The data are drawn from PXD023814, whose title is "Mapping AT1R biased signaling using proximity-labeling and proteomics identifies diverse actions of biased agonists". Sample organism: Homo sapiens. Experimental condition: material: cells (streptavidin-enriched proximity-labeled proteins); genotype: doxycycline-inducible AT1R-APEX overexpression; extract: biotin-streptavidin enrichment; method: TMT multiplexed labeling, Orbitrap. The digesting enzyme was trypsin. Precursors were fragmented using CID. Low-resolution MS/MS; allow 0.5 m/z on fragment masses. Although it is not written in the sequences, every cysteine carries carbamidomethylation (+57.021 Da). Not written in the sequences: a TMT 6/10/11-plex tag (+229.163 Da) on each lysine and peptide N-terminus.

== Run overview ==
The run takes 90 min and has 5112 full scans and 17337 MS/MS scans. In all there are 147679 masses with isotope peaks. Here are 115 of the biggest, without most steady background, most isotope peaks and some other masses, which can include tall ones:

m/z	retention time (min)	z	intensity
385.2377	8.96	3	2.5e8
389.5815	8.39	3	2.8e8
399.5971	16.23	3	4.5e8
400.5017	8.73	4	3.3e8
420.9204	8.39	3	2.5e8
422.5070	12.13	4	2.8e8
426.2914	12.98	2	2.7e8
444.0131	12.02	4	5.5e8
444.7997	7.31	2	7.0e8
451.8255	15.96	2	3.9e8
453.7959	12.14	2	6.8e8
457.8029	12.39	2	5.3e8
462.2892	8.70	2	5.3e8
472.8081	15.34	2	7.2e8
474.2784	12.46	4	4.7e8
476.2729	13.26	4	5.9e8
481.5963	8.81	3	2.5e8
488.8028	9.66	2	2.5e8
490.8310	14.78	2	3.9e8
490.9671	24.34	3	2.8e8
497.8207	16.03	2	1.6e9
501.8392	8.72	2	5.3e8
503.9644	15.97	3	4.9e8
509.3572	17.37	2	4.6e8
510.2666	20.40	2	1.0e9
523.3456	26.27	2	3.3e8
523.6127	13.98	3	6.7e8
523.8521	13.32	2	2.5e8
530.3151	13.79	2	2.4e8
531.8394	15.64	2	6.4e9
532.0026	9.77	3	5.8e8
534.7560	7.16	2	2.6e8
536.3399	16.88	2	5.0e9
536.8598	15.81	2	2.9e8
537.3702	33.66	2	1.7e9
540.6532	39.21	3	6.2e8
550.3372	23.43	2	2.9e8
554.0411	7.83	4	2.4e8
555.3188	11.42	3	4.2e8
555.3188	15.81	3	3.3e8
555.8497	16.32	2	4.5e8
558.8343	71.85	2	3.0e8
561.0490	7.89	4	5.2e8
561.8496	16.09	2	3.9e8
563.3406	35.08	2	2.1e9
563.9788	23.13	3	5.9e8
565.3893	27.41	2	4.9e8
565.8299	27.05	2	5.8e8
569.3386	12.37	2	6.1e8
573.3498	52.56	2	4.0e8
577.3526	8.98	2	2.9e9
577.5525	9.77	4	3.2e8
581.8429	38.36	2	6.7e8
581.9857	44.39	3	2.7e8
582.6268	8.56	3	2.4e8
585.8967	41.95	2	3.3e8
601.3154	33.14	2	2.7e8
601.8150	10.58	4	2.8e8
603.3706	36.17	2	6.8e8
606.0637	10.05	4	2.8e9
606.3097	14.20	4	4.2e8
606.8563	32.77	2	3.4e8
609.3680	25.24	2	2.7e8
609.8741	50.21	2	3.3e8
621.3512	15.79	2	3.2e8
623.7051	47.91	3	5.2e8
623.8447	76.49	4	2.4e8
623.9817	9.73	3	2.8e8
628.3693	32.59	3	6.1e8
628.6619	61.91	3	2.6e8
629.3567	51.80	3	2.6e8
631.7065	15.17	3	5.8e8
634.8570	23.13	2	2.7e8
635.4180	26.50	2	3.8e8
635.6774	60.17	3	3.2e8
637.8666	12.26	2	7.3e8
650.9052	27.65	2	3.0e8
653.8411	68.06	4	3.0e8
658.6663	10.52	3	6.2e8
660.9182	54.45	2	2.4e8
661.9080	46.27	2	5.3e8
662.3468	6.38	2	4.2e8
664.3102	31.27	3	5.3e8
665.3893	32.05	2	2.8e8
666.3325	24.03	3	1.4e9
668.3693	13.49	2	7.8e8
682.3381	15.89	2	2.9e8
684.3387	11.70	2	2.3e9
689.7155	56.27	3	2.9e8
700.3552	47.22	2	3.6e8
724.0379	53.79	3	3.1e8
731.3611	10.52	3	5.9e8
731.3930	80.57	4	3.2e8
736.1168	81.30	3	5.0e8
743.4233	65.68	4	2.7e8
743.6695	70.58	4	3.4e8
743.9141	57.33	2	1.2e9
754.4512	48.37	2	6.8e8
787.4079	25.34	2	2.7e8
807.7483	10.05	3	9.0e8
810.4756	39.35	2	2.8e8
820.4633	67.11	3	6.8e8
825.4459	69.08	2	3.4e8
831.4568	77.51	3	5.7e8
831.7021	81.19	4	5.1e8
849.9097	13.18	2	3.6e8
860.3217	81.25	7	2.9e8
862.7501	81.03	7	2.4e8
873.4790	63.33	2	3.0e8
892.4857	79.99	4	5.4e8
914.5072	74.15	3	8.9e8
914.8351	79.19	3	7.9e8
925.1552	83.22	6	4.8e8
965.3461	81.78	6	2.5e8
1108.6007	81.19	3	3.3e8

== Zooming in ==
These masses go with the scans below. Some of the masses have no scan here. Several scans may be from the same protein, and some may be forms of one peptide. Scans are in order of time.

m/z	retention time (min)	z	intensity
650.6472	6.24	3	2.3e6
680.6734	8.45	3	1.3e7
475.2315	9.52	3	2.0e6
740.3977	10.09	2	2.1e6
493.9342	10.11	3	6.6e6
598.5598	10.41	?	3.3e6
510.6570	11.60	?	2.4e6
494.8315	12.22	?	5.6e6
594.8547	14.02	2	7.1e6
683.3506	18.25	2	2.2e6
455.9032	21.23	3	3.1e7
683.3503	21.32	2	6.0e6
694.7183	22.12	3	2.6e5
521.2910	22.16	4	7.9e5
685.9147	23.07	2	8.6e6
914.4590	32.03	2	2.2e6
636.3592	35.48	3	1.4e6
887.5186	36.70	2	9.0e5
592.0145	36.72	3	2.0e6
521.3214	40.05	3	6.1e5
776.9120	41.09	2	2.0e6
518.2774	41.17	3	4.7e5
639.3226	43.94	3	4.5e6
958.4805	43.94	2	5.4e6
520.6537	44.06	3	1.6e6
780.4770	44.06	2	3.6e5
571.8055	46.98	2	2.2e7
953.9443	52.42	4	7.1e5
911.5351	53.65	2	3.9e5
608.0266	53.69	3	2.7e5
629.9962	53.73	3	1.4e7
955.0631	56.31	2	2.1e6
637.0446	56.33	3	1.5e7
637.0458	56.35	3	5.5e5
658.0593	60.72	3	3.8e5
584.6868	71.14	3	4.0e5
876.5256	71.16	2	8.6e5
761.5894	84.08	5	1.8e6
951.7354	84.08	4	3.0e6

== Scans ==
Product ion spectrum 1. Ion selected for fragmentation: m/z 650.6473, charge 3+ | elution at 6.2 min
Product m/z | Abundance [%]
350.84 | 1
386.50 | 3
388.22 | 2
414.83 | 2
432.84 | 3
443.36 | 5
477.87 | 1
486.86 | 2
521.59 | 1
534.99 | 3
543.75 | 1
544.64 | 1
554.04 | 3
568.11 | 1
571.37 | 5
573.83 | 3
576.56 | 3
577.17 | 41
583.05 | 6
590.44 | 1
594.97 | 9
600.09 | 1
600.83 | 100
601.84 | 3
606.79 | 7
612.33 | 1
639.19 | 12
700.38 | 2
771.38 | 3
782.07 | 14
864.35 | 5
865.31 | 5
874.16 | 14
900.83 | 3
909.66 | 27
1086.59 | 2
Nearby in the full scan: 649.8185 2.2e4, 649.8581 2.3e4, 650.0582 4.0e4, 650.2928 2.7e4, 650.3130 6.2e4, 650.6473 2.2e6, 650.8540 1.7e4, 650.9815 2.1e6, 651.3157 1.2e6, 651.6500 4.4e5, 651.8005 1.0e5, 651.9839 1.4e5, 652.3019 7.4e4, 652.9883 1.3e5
Best hit: GAQDVAGGSNPGAHNPSAN (confidence 90%)
From: Insulin receptor substrate 4 (IRS4, O14654)
Fragment ions: y4 at 388.22, y9++ at 432.84, b9++ at 486.86, y6 at 639.19, b5 at 700.38, b6 at 771.38, b15++ at 782.07, y9 at 864.35, b17++ at 874.16, b18++ at 909.66, b10 at 1086.59

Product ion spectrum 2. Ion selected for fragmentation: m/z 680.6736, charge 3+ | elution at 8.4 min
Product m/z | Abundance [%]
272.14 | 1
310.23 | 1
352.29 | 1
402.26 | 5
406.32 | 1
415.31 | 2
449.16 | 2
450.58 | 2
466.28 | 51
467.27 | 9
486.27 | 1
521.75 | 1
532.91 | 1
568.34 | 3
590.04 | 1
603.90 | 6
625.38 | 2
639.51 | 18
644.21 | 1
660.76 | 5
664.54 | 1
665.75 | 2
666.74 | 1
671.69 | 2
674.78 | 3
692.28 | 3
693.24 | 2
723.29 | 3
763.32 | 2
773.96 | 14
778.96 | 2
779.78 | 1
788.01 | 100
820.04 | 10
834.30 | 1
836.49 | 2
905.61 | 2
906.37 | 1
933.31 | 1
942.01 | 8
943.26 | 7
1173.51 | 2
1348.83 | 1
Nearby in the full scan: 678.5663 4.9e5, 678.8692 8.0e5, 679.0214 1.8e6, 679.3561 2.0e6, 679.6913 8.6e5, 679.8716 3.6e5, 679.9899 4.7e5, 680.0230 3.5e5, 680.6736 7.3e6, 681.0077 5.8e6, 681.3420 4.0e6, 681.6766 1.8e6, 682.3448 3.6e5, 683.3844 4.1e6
Best hit: unknown

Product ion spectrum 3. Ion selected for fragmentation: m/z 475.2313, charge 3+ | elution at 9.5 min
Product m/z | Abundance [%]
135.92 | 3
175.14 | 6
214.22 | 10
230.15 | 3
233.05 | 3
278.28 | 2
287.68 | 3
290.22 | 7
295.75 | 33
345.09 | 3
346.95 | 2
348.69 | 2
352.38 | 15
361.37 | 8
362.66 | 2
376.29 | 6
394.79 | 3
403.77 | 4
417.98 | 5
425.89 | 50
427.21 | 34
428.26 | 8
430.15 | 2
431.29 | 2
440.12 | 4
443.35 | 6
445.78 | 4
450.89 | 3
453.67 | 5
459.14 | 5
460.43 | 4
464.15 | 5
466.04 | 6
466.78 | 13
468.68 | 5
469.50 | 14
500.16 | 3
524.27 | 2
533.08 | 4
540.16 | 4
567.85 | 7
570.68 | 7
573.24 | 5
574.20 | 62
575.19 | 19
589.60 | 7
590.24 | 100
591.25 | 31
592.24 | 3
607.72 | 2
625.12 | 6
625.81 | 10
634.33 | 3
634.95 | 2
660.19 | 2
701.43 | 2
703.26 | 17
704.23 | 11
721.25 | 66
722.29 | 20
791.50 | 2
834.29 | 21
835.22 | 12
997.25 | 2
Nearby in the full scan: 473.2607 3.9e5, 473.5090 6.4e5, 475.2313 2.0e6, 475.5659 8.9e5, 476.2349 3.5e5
Best hit: DNDFIYHDR (confidence 99%)
From: Programmed cell death 6-interacting protein (PDCD6IP, Q8WUM4)
Fragment ions: imm(Y) at 135.92, y1 at 175.14, y3++ at 214.22, y2 at 290.22, y4++ at 295.75, b1 at 345.09, y5++ or b4-H2O++ at 352.38, b4++ at 361.37, y6++ at 425.89, y3 at 427.21, y3 isotope at 428.26, b2 at 459.14, parent-H2O+++ at 469.50, y8++ at 540.16, b7++ at 567.85, b3 at 574.20, b3 isotope at 575.19, y4 at 590.24, y4 isotope at 591.25, y5 at 703.26, b4 at 721.25, b4 isotope at 722.29, b5 at 834.29, b5 isotope at 835.22

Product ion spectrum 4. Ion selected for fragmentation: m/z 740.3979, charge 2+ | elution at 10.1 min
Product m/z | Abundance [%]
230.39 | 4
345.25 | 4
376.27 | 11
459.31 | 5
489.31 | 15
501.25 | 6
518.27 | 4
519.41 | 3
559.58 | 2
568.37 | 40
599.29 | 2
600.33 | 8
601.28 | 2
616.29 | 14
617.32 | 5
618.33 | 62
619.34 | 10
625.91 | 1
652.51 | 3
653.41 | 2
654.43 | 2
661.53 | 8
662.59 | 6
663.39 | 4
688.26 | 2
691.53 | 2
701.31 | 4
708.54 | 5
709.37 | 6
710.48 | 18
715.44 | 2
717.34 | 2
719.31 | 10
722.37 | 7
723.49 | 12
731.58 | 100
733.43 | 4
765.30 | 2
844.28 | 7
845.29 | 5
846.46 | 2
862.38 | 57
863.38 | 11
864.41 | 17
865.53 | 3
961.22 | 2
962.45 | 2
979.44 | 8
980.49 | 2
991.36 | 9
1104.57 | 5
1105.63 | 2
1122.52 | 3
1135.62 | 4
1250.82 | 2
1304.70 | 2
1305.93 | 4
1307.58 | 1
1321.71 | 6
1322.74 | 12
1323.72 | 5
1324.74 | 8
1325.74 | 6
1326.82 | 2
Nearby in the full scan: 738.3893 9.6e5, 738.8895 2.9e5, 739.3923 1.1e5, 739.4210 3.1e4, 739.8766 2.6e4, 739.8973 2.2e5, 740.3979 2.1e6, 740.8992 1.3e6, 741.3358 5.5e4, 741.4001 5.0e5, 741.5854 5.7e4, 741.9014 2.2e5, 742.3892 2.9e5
Best hit: DRDMDELK (confidence 99%)
From: Sodium/potassium-transporting ATPase subunit alpha-1 (ATP1A1, P05023)
Fragment ions: b1 at 345.25, y1 at 376.27, y2 at 489.31, b2 at 501.25, y7++ at 568.37, b3-NH3 at 599.29, y3-H2O at 600.33, b3 at 616.29, b3 isotope at 617.32, y3 at 618.33, y3 isotope at 619.34, a4 at 719.31, parent-H2O++ at 731.58, y4 at 733.43, b5-H2O at 844.28, b5 at 862.38, b5 isotope at 863.38, y5 at 864.41, y5 isotope at 865.53, y6-NH3 at 962.45, y6 at 979.44, y6 isotope at 980.49, b6 at 991.36, b7 at 1104.57, b7 isotope at 1105.63, y7 at 1135.62

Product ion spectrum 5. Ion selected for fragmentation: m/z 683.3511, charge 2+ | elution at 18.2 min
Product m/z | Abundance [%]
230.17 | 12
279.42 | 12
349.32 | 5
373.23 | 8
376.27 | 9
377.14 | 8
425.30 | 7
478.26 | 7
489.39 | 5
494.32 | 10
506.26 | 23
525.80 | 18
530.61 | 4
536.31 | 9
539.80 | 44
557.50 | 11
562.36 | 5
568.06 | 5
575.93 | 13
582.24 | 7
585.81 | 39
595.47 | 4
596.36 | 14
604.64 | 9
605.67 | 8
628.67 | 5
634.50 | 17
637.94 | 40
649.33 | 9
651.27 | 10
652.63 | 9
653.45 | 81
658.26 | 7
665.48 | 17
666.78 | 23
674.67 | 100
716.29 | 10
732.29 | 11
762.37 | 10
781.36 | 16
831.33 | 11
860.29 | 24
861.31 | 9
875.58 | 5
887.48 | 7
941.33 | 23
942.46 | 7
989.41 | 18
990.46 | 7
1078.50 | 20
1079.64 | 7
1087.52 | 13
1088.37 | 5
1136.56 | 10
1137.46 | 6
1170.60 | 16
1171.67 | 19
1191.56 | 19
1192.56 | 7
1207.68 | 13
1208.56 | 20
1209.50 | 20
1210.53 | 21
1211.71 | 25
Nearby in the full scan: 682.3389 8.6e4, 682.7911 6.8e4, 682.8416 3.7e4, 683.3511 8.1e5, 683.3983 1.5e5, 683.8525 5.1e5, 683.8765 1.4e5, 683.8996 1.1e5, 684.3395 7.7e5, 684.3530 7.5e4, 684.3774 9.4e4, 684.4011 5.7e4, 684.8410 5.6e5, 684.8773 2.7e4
Best hit: FEQFCHLR (confidence 99%)
From: Insulin receptor substrate 4 (IRS4, O14654)
Fragment ions: a1 at 349.32, y3 at 425.30, a2 at 478.26, b2 at 506.26, b6++ at 539.80, b7++ at 596.36, parent-H2O++ at 674.67, y5 at 732.29, b4 at 781.36, y6 at 860.29, y6 isotope at 861.31, b5 at 941.33, b5 isotope at 942.46, y7 at 989.41, y7 isotope at 990.46, b6 at 1078.50, b6 isotope at 1079.64, b7 at 1191.56, b7 isotope at 1192.56

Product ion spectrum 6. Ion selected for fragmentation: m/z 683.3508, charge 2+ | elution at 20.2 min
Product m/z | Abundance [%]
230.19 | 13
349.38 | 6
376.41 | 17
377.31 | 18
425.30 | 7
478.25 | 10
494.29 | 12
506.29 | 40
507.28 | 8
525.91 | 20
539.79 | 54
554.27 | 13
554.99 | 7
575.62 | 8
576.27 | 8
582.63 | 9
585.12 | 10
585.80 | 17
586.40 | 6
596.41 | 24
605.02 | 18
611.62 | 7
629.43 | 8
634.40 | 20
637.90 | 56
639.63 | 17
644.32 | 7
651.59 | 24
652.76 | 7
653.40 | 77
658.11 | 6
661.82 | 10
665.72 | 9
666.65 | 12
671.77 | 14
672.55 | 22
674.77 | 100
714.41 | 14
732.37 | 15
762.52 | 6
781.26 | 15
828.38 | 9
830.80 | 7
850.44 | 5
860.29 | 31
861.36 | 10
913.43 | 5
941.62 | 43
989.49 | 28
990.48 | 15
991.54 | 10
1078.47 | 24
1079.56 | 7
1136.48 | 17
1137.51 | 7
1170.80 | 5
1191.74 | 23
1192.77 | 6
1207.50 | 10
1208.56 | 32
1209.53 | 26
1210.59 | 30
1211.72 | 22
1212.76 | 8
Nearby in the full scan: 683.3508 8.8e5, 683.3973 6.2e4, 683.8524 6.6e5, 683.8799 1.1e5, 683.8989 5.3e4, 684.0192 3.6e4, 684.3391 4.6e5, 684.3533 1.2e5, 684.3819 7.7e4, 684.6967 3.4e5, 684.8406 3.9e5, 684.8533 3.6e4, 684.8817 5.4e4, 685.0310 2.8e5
The same precursor as scan 5, but 2 min later. Shared peaks include scan 5's b6, b6++, b7, b7++, y3, y5, y6 and y7.
Best hit: FEQFCHLR (confidence 99%)
From: Insulin receptor substrate 4 (IRS4, O14654)
Fragment ions: a1 at 349.38, b1 at 377.31, y3 at 425.30, a2 at 478.25, b2 at 506.29, b2 isotope at 507.28, b6++ at 539.79, y4 at 585.12, b7++ at 596.41, b3 at 634.40, parent-H2O++ at 674.77, y5 at 732.37, b4 at 781.26, y6 at 860.29, y6 isotope at 861.36, a5 at 913.43, b5 at 941.62, y7 at 989.49, y7 isotope at 990.48, b6 at 1078.47, b6 isotope at 1079.56, b7 at 1191.74, b7 isotope at 1192.77

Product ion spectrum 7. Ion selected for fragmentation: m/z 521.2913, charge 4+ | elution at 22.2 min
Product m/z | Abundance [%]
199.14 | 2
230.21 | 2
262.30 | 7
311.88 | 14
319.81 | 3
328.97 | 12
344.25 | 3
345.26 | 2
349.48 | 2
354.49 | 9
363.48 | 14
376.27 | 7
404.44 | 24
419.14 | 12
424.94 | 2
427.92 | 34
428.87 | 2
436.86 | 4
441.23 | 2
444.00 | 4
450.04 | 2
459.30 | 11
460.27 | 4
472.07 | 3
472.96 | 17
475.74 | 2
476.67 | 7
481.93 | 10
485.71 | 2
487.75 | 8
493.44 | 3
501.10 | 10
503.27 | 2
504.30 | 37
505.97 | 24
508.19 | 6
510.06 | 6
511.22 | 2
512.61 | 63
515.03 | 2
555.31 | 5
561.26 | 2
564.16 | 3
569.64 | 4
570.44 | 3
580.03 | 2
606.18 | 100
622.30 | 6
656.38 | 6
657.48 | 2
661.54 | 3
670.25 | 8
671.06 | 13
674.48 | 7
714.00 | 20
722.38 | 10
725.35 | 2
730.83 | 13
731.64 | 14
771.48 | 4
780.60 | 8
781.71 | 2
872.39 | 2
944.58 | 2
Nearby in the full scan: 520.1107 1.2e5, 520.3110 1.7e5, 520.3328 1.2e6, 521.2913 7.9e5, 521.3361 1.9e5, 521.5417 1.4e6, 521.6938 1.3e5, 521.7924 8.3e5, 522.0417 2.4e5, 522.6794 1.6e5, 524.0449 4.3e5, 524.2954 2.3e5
Best hit: NPNTSEPQHLLVM(+15.99)K (confidence 99%)
From: Sodium/potassium-transporting ATPase subunit alpha-1 (ATP1A1, P05023)
Fragment ions: y3++ at 311.88, b4++ at 328.97, b1 at 344.25, y1 at 376.27, y8+++ at 404.44, b2 at 441.23, b3 at 555.31, y8++ at 606.18, y3 at 622.30, b4 at 656.38, b4 isotope at 657.48, b10++ at 674.48, y10++ at 714.00, b11-NH3++ or b11-H2O++ at 722.38, b5-H2O at 725.35, b11++ at 730.83, b12++ at 780.60, b6 at 872.39

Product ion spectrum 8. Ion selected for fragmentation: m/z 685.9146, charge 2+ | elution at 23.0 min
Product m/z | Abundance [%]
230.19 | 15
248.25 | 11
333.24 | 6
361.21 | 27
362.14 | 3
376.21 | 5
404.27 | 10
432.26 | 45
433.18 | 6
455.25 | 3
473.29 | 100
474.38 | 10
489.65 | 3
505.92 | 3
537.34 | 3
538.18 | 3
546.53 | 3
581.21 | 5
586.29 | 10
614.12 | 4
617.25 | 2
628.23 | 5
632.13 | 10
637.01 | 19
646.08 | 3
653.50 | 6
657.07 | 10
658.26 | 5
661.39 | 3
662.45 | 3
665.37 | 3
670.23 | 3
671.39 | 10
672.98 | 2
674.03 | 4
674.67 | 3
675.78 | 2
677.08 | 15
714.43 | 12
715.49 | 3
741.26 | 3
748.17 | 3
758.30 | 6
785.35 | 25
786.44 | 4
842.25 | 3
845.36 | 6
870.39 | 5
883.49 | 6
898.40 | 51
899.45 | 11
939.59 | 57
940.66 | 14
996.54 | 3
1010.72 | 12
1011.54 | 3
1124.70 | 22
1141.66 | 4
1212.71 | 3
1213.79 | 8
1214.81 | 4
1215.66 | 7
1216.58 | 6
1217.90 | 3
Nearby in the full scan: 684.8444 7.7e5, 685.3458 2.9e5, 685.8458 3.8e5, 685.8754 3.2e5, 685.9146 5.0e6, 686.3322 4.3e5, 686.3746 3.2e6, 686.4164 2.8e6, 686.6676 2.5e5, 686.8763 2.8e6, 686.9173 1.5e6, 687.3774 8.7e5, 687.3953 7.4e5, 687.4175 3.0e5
Best hit: MAPGAGAIPK (confidence 99%)
From: Insulin receptor substrate 4 (IRS4, O14654)
Fragment ions: a1 at 333.24, b1 at 361.21, b1 isotope at 362.14, y1 at 376.21, a2 at 404.27, b2 at 432.26, b2 isotope at 433.18, y2-H2O at 455.25, y2 at 473.29, y2 isotope at 474.38, y9++ at 505.92, b4 or y3 at 586.29, b5 or y4 at 657.07, parent-H2O++ at 677.08, y5 or b6 at 714.43, b7 or y6 at 785.35, b8 at 898.40, b8 isotope at 899.45, y8 at 939.59, y8 isotope at 940.66, y9 at 1010.72, y9 isotope at 1011.54

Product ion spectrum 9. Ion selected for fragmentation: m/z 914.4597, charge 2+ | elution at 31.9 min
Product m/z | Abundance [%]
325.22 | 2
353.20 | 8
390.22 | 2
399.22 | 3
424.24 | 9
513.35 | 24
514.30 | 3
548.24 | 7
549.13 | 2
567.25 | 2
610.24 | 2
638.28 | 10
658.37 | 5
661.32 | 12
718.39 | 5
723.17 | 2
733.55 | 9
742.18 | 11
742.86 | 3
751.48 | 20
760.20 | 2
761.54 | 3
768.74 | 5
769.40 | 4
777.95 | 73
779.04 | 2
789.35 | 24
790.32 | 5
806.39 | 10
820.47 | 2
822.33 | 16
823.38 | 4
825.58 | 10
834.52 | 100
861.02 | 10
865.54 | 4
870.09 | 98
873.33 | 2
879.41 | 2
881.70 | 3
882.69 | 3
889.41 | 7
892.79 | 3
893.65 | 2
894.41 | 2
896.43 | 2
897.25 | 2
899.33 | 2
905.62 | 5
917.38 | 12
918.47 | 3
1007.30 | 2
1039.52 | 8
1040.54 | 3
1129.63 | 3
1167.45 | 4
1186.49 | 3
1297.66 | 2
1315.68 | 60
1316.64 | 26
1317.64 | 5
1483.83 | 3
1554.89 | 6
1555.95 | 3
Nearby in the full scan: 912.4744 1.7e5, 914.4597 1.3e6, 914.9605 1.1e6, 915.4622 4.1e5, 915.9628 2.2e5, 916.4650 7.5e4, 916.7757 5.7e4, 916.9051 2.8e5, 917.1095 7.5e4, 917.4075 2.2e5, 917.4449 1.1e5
Best hit: CGTLGAQPDGEPAALAA (confidence 99%)
From: Insulin receptor substrate 4 (IRS4, O14654)
Fragment ions: b1 at 390.22, y5-NH3 at 399.22, y6 at 513.35, y6 isotope at 514.30, b3 at 548.24, b3 isotope at 549.13, b4 at 661.32, b5 at 718.39, a6 at 761.54, b6 at 789.35, b6 isotope at 790.32, a7 at 889.41, parent-H2O++ at 905.62, b7 at 917.38, b7 isotope at 918.47, y11 at 1039.52, y11 isotope at 1040.54, b9 at 1129.63, y13 at 1167.45, b10 at 1186.49, b11-H2O at 1297.66, b11 at 1315.68, b11 isotope at 1316.64, b13 at 1483.83, b14 at 1554.89, b14 isotope at 1555.95

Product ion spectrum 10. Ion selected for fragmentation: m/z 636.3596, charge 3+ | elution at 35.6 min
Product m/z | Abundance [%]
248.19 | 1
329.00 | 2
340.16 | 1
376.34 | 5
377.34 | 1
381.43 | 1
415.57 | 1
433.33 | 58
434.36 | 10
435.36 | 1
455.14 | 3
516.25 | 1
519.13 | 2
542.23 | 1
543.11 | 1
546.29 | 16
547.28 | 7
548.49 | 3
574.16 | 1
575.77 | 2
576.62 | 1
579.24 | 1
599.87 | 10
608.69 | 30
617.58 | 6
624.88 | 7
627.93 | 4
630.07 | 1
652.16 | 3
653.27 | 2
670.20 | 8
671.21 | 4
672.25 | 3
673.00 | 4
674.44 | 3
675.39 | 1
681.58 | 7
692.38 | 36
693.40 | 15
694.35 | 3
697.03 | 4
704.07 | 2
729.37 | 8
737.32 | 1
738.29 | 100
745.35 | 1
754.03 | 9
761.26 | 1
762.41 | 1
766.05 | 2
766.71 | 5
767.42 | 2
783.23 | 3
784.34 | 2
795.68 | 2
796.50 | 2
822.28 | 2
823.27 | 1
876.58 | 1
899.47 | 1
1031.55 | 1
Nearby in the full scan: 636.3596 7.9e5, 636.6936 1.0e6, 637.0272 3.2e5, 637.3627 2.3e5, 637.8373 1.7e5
Best hit: FTTIPNQDSQLGK (confidence 99%)
From: DEP domain-containing protein 7 (DEPDC7, Q96QD5)
Fragment ions: y1 at 376.34, y2 at 433.33, y2 isotope at 434.36, y3 at 546.29, y3 isotope at 547.28, y9++ at 608.69, b9++ at 617.58, b10++ at 681.58, b4 at 692.38, b4 isotope at 693.40, b11++ at 738.29, y12++ at 766.05

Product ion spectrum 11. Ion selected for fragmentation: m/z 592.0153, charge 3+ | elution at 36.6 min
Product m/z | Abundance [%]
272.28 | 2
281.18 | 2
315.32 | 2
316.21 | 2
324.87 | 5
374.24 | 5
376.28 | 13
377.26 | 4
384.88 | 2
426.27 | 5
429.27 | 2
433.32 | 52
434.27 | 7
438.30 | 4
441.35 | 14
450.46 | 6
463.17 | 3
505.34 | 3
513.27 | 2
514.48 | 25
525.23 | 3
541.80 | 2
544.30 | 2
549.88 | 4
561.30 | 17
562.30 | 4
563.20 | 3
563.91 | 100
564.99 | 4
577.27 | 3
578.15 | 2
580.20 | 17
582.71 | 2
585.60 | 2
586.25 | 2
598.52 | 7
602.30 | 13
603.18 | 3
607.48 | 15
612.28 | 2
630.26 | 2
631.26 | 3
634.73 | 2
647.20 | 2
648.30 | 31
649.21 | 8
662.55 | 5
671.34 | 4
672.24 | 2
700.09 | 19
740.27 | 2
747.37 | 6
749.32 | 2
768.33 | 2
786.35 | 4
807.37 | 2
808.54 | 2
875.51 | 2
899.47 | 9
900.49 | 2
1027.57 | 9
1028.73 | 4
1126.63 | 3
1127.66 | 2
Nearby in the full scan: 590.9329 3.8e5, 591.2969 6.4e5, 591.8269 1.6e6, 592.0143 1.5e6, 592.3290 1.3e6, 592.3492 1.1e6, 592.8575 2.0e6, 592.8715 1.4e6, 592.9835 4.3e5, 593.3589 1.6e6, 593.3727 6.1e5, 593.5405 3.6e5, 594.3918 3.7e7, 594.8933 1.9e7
Best hit: LMQPSLQVSQGK (confidence 99%)
From: Glutathione S-transferase LANCL1 (LANCL1, O43813)
Fragment ions: y3++ at 281.18, y5++ at 374.24, y1 at 376.28, y1 isotope at 377.26, y2 at 433.32, y2 isotope at 434.27, y6++ at 438.30, b6-H2O++ at 441.35, b6++ at 450.46, b7-H2O++ at 505.34, b7++ at 514.48, y3 at 561.30, y3 isotope at 562.30, b8++ at 563.91, b3 at 602.30, b3 isotope at 603.18, b9++ at 607.48, y4 at 648.30, y4 isotope at 649.21, b11++ at 700.09, y5 at 747.37, b5-H2O at 768.33, b5 at 786.35, y6 at 875.51, b6 at 899.47, b6 isotope at 900.49, b7 at 1027.57, b7 isotope at 1028.73, b8 at 1126.63, b8 isotope at 1127.66

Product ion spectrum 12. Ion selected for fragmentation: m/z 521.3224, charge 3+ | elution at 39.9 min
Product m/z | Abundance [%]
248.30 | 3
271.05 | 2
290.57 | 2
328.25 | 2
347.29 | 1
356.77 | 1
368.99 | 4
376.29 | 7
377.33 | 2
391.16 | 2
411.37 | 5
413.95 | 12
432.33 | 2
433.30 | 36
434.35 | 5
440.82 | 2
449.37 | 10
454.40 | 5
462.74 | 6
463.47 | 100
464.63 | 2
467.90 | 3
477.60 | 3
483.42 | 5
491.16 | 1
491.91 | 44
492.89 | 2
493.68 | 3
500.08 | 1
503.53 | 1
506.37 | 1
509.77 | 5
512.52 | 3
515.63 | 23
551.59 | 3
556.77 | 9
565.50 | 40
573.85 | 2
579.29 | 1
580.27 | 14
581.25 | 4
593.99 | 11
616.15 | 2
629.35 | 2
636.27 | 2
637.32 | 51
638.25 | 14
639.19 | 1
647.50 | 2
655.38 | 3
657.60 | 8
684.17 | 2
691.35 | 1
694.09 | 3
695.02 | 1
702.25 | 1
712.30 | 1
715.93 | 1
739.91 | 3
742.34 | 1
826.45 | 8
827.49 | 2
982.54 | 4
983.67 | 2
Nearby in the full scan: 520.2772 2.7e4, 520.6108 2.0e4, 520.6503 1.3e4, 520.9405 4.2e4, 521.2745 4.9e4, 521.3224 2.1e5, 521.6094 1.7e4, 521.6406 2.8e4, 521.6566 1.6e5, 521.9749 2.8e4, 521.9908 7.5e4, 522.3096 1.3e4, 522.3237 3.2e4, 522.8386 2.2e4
Best hit: GAVVVGNVGFGK (confidence 99%)
From: Protein TANC1 (TANC1, Q9C0D5)
Fragment ions: y1 at 376.29, y1 isotope at 377.33, b7++ at 413.95, y2 at 433.30, y2 isotope at 434.35, b8++ at 463.47, b9++ at 491.91, parent-H2O+++ at 515.63, b10-H2O++ or b10-NH3++ at 556.77, b10++ at 565.50, y3 at 580.27, y3 isotope at 581.25, b11++ at 593.99, y4 at 637.32, b5 at 655.38, b7 at 826.45, b7 isotope at 827.49, b9 at 982.54, b9 isotope at 983.67

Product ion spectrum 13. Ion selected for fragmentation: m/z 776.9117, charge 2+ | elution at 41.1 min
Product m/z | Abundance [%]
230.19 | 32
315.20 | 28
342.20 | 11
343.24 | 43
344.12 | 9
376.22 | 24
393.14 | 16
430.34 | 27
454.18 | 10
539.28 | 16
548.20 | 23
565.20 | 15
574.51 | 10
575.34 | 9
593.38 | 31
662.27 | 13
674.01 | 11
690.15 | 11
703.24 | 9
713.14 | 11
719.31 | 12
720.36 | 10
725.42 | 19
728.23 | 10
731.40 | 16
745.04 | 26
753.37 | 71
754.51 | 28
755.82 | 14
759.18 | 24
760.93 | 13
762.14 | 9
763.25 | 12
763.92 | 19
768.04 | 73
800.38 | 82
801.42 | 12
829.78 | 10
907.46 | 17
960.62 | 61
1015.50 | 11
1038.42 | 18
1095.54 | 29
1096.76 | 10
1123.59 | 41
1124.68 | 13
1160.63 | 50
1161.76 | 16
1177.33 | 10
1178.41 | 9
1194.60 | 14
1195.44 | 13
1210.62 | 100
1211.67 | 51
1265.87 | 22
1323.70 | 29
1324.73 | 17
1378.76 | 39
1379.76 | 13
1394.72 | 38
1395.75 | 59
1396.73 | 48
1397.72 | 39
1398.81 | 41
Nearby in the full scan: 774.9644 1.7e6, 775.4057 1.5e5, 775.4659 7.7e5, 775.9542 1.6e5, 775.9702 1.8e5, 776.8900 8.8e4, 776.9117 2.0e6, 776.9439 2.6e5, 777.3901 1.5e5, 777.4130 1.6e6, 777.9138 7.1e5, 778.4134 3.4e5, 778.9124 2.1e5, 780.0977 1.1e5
Best hit: LSYCPGMGVALR (confidence 99%)
From: Sodium/potassium-transporting ATPase subunit alpha-1 (ATP1A1, P05023) (or a close relative)
Fragment ions: a1 at 315.20, y3-NH3 at 342.20, b1 at 343.24, b2 at 430.34, b3 at 593.38, a4 at 725.42, b4 at 753.37, b4 isotope at 754.51, parent-H2O++ at 768.04, y8 at 800.38, y8 isotope at 801.42, b6 at 907.46, y9 at 960.62, b7 at 1038.42, b8 at 1095.54, y10 at 1123.59, y10 isotope at 1124.68, b9 at 1194.60, b9 isotope at 1195.44, y11 at 1210.62, y11 isotope at 1211.67, b11 at 1378.76, b11 isotope at 1379.76

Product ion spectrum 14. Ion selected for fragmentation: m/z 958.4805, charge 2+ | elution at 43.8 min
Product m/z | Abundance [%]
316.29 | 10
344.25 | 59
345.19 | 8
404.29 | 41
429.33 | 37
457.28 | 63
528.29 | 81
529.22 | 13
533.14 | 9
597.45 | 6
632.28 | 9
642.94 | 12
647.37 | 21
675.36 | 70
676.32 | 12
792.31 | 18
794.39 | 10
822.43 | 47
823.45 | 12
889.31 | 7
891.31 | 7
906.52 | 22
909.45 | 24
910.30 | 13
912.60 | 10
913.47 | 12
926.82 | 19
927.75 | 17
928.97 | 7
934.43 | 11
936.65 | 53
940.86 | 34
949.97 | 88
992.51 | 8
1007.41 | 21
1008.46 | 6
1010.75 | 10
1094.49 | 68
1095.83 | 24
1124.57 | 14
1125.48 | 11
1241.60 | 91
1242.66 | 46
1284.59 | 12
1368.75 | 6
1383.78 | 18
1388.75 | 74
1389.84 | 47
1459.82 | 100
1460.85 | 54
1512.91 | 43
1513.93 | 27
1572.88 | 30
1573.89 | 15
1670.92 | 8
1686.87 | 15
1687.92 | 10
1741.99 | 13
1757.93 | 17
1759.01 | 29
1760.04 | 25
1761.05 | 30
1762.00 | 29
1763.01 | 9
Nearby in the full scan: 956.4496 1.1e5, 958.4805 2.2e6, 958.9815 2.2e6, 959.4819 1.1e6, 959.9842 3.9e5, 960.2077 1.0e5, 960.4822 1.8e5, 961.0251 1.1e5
Best hit: NIAFFSTNCVEGTAR (confidence 99%)
From: Sodium/potassium-transporting ATPase subunit alpha-1 (ATP1A1, P05023)
Fragment ions: a1 at 316.29, b1 at 344.25, y4 at 404.29, a2 at 429.33, b2 at 457.28, b3 at 528.29, b3 isotope at 529.22, y5 at 533.14, y6 at 632.28, a4 at 647.37, b4 at 675.36, b4 isotope at 676.32, y7 at 792.31, a5 at 794.39, b5 at 822.43, b5 isotope at 823.45, y8-NH3 at 889.31, b6-H2O at 891.31, y8 at 906.52, b6 at 909.45, b6 isotope at 910.30, parent-H2O++ at 949.97, b7-H2O at 992.51, y9 at 1007.41, y9 isotope at 1008.46, b7 at 1010.75, y10 at 1094.49, b8 at 1124.57, b8 isotope at 1125.48, y11 at 1241.60, y11 isotope at 1242.66, b9 at 1284.59, b10 at 1383.78, y12 at 1388.75, y12 isotope at 1389.84, y13 at 1459.82, y13 isotope at 1460.85, b11 at 1512.91, b11 isotope at 1513.93, y14 at 1572.88, y14 isotope at 1573.89, b13 at 1670.92, b14 at 1741.99

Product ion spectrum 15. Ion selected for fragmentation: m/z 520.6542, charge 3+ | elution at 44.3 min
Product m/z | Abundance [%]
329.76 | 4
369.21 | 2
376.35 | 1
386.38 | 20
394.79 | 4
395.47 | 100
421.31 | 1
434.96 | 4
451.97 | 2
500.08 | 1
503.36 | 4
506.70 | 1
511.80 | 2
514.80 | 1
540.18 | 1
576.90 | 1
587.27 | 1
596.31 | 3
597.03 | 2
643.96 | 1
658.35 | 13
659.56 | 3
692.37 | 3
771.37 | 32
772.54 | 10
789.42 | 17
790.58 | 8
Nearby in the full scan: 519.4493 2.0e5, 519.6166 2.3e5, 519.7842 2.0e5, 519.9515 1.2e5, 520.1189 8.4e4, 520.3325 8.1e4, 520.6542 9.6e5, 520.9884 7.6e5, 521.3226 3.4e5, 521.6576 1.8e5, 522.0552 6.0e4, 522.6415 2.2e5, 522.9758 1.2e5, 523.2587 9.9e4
Best hit: AASGAAIPPLIPPR (confidence 90%)
From: Insulin receptor substrate 4 (IRS4, O14654)
Fragment ions: y3 at 369.21, b7++ at 386.38, y7++ at 395.47, b8++ at 434.96, b11++ at 596.31, b6 at 658.35, y6 at 692.37, b7 at 771.37, b7 isotope at 772.54, y7 at 789.42, y7 isotope at 790.58

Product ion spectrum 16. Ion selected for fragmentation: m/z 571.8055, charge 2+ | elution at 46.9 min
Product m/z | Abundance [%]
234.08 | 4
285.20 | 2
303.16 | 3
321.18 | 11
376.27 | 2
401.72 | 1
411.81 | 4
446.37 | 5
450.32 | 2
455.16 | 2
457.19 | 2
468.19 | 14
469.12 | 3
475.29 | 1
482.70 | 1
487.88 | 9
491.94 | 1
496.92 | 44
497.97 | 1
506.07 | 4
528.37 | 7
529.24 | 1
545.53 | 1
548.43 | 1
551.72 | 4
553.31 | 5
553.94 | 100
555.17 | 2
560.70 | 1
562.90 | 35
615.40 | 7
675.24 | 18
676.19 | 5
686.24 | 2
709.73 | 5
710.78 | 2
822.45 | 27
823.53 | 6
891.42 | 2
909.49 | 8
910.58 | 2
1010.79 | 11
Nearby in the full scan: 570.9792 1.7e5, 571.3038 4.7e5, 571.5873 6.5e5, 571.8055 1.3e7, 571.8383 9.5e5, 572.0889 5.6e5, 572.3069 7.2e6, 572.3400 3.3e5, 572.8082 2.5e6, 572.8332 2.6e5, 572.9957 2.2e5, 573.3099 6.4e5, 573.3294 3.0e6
Compared with scan 14, the neutral mass is about 773.35 Da lighter. Shared peaks include that scan's b2, b3, b4, b5 and b6. Moved by the same mass: that scan's y9 to 234.08 (y2 here), y10 to 321.18 (y3 here), y11 to 468.19 (y4 here), y12 to 615.40 (y5 here).
Best hit: NIAFFSTN (confidence 99%)
From: Sodium/potassium-transporting ATPase subunit alpha-1 (ATP1A1, P05023)
Fragment ions: y2 at 234.08, y3-H2O at 303.16, y3 at 321.18, b2 at 457.19, y4 at 468.19, y4 isotope at 469.12, b3 at 528.37, b3 isotope at 529.24, parent-H2O++ at 562.90, y5 at 615.40, b4 at 675.24, b4 isotope at 676.19, b5 at 822.45, b5 isotope at 823.53, b6 at 909.49, b6 isotope at 910.58

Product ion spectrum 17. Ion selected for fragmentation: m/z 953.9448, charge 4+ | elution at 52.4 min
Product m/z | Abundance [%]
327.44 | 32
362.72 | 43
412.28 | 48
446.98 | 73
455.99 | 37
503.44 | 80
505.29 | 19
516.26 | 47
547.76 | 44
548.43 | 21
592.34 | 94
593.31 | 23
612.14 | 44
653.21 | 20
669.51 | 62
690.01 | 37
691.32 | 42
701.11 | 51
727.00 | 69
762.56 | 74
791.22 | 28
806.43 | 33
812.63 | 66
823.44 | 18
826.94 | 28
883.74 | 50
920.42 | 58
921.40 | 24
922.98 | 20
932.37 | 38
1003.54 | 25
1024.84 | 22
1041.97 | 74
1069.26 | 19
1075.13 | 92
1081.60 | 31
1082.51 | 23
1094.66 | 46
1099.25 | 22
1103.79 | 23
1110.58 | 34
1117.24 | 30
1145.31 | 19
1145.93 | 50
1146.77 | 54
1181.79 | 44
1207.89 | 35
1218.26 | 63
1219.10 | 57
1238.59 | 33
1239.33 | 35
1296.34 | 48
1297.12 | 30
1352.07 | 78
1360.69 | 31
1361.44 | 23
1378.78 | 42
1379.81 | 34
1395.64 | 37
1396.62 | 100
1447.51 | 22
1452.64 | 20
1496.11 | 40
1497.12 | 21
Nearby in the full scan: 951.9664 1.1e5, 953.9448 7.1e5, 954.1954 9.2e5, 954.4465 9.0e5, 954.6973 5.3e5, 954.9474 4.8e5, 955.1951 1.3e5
Best hit: ASAGHAVSIAQDDAGADDWETDPDFVNDVSEK and a sodium ion in place of a proton (+21.982 Da), position not fixed by the fragments (confidence 90%)
From: Src substrate cortactin (CTTN, Q14247)
Fragment ions: b5++ at 327.44, b6++ at 362.72, b7++ at 412.28, b8++ at 455.99, y2 at 505.29, b4 at 516.26, b10++ at 547.76, y3 at 592.34, y3 isotope at 593.31, b11++ at 612.14, b5 at 653.21, b12++ at 669.51, y4 at 691.32, b13++ at 727.00, b14++ at 762.56, b15++ at 791.22, y5 at 806.43, b7 at 823.44, b17++ at 883.74, y6 at 920.42, y6 isotope at 921.40, y16++ at 1081.60, b10 at 1094.66, b20++ at 1099.25, y17++ at 1117.24, y18++ at 1145.93, b22++ at 1218.26, y20++ at 1238.59, y21++ at 1296.34, y10 at 1378.78, y10 isotope at 1379.81, y23++ at 1395.64, b26++ at 1447.51, b13 at 1452.64, y25++ at 1496.11

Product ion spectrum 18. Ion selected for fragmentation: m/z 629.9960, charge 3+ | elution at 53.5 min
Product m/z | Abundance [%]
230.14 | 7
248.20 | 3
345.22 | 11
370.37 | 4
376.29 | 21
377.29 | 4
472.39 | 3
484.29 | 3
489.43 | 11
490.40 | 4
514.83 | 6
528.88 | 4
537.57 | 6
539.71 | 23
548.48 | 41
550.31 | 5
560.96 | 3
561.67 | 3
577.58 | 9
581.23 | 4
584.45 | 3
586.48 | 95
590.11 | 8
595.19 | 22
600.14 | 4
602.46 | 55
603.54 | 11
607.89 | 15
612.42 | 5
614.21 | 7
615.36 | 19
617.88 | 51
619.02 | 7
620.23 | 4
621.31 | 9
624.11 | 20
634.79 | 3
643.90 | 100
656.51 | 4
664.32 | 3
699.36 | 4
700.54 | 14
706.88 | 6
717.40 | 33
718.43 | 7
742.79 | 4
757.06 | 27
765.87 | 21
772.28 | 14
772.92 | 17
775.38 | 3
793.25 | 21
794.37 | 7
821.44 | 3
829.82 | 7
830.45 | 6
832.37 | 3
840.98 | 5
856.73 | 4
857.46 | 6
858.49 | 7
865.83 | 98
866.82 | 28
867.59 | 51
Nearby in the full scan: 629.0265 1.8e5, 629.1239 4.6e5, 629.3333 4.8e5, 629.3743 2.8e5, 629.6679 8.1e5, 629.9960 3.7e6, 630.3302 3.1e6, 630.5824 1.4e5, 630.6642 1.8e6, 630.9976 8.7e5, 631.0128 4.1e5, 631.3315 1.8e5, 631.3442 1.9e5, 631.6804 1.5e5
Best hit: none found

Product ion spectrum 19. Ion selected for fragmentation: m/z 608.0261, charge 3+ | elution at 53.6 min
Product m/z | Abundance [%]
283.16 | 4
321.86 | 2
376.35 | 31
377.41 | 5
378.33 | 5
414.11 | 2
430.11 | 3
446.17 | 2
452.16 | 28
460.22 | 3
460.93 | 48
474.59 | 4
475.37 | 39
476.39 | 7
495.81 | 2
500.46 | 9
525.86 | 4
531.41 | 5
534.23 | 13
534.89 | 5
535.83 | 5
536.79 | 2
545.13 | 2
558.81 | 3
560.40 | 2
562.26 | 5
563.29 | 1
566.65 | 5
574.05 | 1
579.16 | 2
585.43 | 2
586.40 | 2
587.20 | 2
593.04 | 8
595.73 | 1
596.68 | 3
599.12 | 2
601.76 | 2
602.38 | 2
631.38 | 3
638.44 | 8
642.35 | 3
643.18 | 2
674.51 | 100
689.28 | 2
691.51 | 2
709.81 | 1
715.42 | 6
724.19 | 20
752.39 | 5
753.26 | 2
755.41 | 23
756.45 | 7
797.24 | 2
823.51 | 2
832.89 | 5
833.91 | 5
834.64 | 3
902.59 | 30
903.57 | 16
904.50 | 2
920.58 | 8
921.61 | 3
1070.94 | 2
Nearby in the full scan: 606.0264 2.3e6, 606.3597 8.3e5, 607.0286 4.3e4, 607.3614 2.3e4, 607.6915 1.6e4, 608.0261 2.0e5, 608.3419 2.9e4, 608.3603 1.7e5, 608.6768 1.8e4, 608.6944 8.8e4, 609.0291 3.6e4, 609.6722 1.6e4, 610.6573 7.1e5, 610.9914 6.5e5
Best hit: NQIGIFPANYVK (confidence 99%)
From: SH3 domain-containing protein 19 (SH3D19, Q5HYK7)
Fragment ions: y1 at 376.35, y1 isotope at 377.41, y6++ at 460.93, y2 at 475.37, y2 isotope at 476.39, b7++ at 500.46, y7++ at 534.23, b8++ at 535.83, b3 at 585.43, b9++ at 593.04, y3 at 638.44, b4 at 642.35, b4 isotope at 643.18, b10++ at 674.51, b11++ at 724.19, y4 at 752.39, y4 isotope at 753.26, b5 at 755.41, b5 isotope at 756.45, y5 at 823.51, b6 at 902.59, b6 isotope at 903.57, y6 at 920.58, y6 isotope at 921.61

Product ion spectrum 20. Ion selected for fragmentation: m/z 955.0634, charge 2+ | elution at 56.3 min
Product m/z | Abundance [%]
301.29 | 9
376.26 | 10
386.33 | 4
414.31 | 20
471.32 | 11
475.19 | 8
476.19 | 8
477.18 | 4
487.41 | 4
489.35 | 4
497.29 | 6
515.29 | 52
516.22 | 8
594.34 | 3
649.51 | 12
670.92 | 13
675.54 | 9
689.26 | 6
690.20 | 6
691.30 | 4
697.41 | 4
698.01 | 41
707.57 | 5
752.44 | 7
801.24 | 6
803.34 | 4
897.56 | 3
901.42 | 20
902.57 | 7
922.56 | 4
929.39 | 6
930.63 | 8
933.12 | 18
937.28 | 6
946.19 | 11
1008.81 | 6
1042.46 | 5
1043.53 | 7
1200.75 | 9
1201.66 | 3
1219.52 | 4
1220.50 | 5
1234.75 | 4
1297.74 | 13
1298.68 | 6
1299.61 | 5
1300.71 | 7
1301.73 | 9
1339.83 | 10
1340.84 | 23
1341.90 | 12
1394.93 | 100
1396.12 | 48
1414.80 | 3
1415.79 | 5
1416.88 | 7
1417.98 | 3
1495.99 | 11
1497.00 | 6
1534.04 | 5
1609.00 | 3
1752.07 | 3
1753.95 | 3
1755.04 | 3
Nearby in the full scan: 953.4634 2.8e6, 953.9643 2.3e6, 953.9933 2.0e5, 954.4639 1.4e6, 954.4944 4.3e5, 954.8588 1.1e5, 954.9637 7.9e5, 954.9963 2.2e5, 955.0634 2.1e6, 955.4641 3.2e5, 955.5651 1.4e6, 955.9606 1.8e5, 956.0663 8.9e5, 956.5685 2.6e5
Best hit: ALTPPPTTPEWIK (confidence 99%)
From: Sodium/potassium-transporting ATPase subunit alpha-1 (ATP1A1, P05023)
Fragment ions: b1 at 301.29, y1 at 376.26, a2 at 386.33, b2 at 414.31, y2-H2O at 471.32, a3 at 487.41, y2 at 489.35, b3-H2O at 497.29, b3 at 515.29, b3 isotope at 516.22, b4-H2O at 594.34, y9++ at 649.51, y3 at 675.54, y10++ at 698.01, y5 at 901.42, y5 isotope at 902.57, parent-H2O++ at 946.19, b8 at 1008.81, y8 at 1200.75, y8 isotope at 1201.66, b10 at 1234.75, y9 at 1297.74, y9 isotope at 1298.68, y10 at 1394.93, y10 isotope at 1396.12, y11 at 1495.99, y11 isotope at 1497.00, b12 at 1534.04, y12 at 1609.00

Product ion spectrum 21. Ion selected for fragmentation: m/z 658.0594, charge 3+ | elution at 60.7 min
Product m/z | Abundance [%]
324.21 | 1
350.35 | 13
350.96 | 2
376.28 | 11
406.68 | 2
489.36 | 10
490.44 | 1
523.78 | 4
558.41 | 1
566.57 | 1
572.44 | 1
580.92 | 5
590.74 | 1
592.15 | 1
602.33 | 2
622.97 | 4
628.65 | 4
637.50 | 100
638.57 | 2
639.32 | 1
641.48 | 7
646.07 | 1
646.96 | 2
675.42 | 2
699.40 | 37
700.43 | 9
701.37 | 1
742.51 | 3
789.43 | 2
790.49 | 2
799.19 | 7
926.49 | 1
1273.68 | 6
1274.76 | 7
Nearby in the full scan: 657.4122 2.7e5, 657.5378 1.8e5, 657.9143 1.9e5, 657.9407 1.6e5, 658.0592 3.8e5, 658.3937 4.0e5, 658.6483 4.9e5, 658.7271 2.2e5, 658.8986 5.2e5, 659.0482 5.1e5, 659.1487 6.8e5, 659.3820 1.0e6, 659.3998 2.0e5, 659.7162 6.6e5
Best hit: VFQANQENLPILK (confidence 99%)
From: Sodium/potassium-transporting ATPase subunit alpha-1 (ATP1A1, P05023)
Fragment ions: y4++ at 350.35, y1 at 376.28, y2 at 489.36, y2 isotope at 490.44, b7++ at 523.78, b8++ at 580.92, b9++ at 637.50, b4 at 675.42, y4 at 699.40, y4 isotope at 700.43, b11++ at 742.51, b5 at 789.43, b12++ at 799.19, b9 at 1273.68

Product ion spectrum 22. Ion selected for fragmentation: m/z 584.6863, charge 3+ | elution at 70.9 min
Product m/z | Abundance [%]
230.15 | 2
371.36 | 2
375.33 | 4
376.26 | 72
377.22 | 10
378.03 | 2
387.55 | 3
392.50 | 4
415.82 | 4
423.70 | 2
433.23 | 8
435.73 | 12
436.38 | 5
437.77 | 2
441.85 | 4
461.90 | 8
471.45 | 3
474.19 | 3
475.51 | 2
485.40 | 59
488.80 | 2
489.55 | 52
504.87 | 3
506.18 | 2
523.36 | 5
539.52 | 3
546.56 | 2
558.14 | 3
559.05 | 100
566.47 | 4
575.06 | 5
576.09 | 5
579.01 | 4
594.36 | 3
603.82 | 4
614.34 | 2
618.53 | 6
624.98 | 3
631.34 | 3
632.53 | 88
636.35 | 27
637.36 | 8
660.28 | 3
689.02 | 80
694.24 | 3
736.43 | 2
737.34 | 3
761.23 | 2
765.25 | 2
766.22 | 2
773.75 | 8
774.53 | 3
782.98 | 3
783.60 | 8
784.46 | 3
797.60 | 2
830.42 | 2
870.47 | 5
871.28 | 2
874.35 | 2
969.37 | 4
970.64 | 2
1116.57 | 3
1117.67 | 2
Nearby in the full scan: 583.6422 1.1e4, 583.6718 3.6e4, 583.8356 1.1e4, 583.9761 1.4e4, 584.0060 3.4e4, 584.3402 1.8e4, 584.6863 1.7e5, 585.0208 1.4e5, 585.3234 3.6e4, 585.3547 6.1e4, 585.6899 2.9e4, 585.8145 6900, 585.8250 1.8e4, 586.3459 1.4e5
Best hit: LAQAQEVFFLK (confidence 99%)
From: Programmed cell death 6-interacting protein (PDCD6IP, Q8WUM4)
Fragment ions: y1 at 376.26, y1 isotope at 377.22, b6++ at 435.73, y5++ at 441.85, b7++ at 485.40, y2 at 489.55, b8++ at 559.05, b9++ at 632.53, y3 at 636.35, y3 isotope at 637.36, b10++ at 689.02, y4 at 783.60, y4 isotope at 784.46, b6 at 870.47, b6 isotope at 871.28, b8 at 1116.57, b8 isotope at 1117.67

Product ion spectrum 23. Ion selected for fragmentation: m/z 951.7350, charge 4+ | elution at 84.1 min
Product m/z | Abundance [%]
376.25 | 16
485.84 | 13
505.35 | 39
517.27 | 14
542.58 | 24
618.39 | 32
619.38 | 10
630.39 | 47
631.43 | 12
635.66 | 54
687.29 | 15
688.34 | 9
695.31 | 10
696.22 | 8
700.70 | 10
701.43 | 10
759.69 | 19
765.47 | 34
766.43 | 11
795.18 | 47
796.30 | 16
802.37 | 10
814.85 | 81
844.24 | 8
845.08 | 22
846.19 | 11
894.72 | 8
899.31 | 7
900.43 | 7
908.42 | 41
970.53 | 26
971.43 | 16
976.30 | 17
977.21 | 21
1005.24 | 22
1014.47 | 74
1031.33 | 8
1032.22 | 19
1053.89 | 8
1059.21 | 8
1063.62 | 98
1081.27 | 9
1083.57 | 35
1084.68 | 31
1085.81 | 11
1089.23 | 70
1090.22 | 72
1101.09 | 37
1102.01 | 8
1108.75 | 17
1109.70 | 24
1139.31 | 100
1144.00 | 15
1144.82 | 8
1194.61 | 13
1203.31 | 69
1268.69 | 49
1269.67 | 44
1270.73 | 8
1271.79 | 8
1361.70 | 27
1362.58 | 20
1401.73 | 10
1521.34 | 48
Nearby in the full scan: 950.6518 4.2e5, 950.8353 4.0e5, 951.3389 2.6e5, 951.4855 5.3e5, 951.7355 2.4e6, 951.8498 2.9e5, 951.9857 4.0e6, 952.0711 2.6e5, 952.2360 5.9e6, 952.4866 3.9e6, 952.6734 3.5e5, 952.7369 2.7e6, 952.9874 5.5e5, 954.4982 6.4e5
Best hit: STVIGPGELWMQVDDCVVAQNMHELFLEK (confidence 99%)
From: Insulin receptor substrate 4 (IRS4, O14654)
Fragment ions: y1 at 376.25, b8++ at 485.84, y2 at 505.35, b3 at 517.27, y3 at 618.39, y3 isotope at 619.38, b4 at 630.39, b4 isotope at 631.43, b5 at 687.29, y9++ at 695.31, y17+++ or y10++ at 759.69, y4 at 765.47, y11++ at 795.18, y18+++ at 802.37, b8 at 970.53, b8 isotope at 971.43, y15++ at 1031.33, b9 at 1083.57, y16++ at 1089.23, b18++ at 1108.75, b19++ at 1144.00

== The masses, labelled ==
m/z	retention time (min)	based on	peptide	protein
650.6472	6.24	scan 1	GAQDVAGGSNPGAHNPSAN	IRS4
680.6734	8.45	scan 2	not assigned	-
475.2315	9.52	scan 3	DNDFIYHDR	PDCD6IP
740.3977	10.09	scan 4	DRDMDELK	ATP1A1
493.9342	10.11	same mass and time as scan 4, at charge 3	DRDMDELK	ATP1A1
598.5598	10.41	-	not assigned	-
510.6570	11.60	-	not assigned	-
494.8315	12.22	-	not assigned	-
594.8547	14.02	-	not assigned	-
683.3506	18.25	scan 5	FEQFCHLR	IRS4
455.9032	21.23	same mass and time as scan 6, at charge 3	FEQFCHLR	IRS4
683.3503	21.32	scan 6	FEQFCHLR	IRS4
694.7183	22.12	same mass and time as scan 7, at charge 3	NPNTSEPQHLLVM(+15.99)K	ATP1A1
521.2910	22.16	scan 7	NPNTSEPQHLLVM(+15.99)K	ATP1A1
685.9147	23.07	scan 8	MAPGAGAIPK	IRS4
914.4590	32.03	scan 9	CGTLGAQPDGEPAALAA	IRS4
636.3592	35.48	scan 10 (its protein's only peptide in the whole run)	FTTIPNQDSQLGK	DEPDC7 (rests on one peptide)
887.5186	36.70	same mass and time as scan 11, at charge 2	LMQPSLQVSQGK	LANCL1
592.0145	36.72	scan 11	LMQPSLQVSQGK	LANCL1
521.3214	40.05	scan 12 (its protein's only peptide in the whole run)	GAVVVGNVGFGK	TANC1 (rests on one peptide)
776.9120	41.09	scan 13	LSYCPGMGVALR	ATP1A1 (or a close relative)
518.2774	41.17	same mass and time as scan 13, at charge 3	LSYCPGMGVALR	ATP1A1 (or a close relative)
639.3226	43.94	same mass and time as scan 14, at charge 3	NIAFFSTNCVEGTAR	ATP1A1
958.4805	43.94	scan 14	NIAFFSTNCVEGTAR	ATP1A1
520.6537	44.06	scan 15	AASGAAIPPLIPPR	IRS4
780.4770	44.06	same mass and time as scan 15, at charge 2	AASGAAIPPLIPPR	IRS4
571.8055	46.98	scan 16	NIAFFSTN	ATP1A1
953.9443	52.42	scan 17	ASAGHAVSIAQDDAGADDWETDPDFVNDVSEK with a sodium ion in place of a proton (+21.982 Da) (unlocalised)	CTTN
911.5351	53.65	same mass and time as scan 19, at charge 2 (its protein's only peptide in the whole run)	NQIGIFPANYVK	SH3D19 (rests on one peptide)
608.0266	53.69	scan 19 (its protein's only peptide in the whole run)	NQIGIFPANYVK	SH3D19 (rests on one peptide)
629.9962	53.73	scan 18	not assigned	-
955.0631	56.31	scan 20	ALTPPPTTPEWIK	ATP1A1
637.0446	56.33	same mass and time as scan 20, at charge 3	ALTPPPTTPEWIK	ATP1A1
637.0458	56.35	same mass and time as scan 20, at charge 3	ALTPPPTTPEWIK	ATP1A1
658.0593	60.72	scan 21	VFQANQENLPILK	ATP1A1
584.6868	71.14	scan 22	LAQAQEVFFLK	PDCD6IP
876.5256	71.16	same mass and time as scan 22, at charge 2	LAQAQEVFFLK	PDCD6IP
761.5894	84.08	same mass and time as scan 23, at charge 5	STVIGPGELWMQVDDCVVAQNMHELFLEK	IRS4
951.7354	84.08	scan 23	STVIGPGELWMQVDDCVVAQNMHELFLEK	IRS4

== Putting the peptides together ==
- Scans 1, 5, 6, 8, 9, 15 and 23: 6 peptides of Insulin receptor substrate 4 (IRS4, O14654). These scans cover residues 132-145, 206-222, 299-327, 377-384, 782-791 and 1177-1195 of its 1257 residues.
- Scans 3 and 22: 2 peptides of Programmed cell death 6-interacting protein (PDCD6IP, Q8WUM4). These scans cover residues 192-202 and 314-322 of its 868 residues.
- Scans 4, 7, 13, 14, 16, 20 and 21: 7 peptides of Sodium/potassium-transporting ATPase subunit alpha-1 (ATP1A1, P05023). These scans cover residues 29-36, 79-91, 241-255, 432-444, 495-508 and 968-979 of its 1023 residues. 1 of the peptides could also come from a close relative.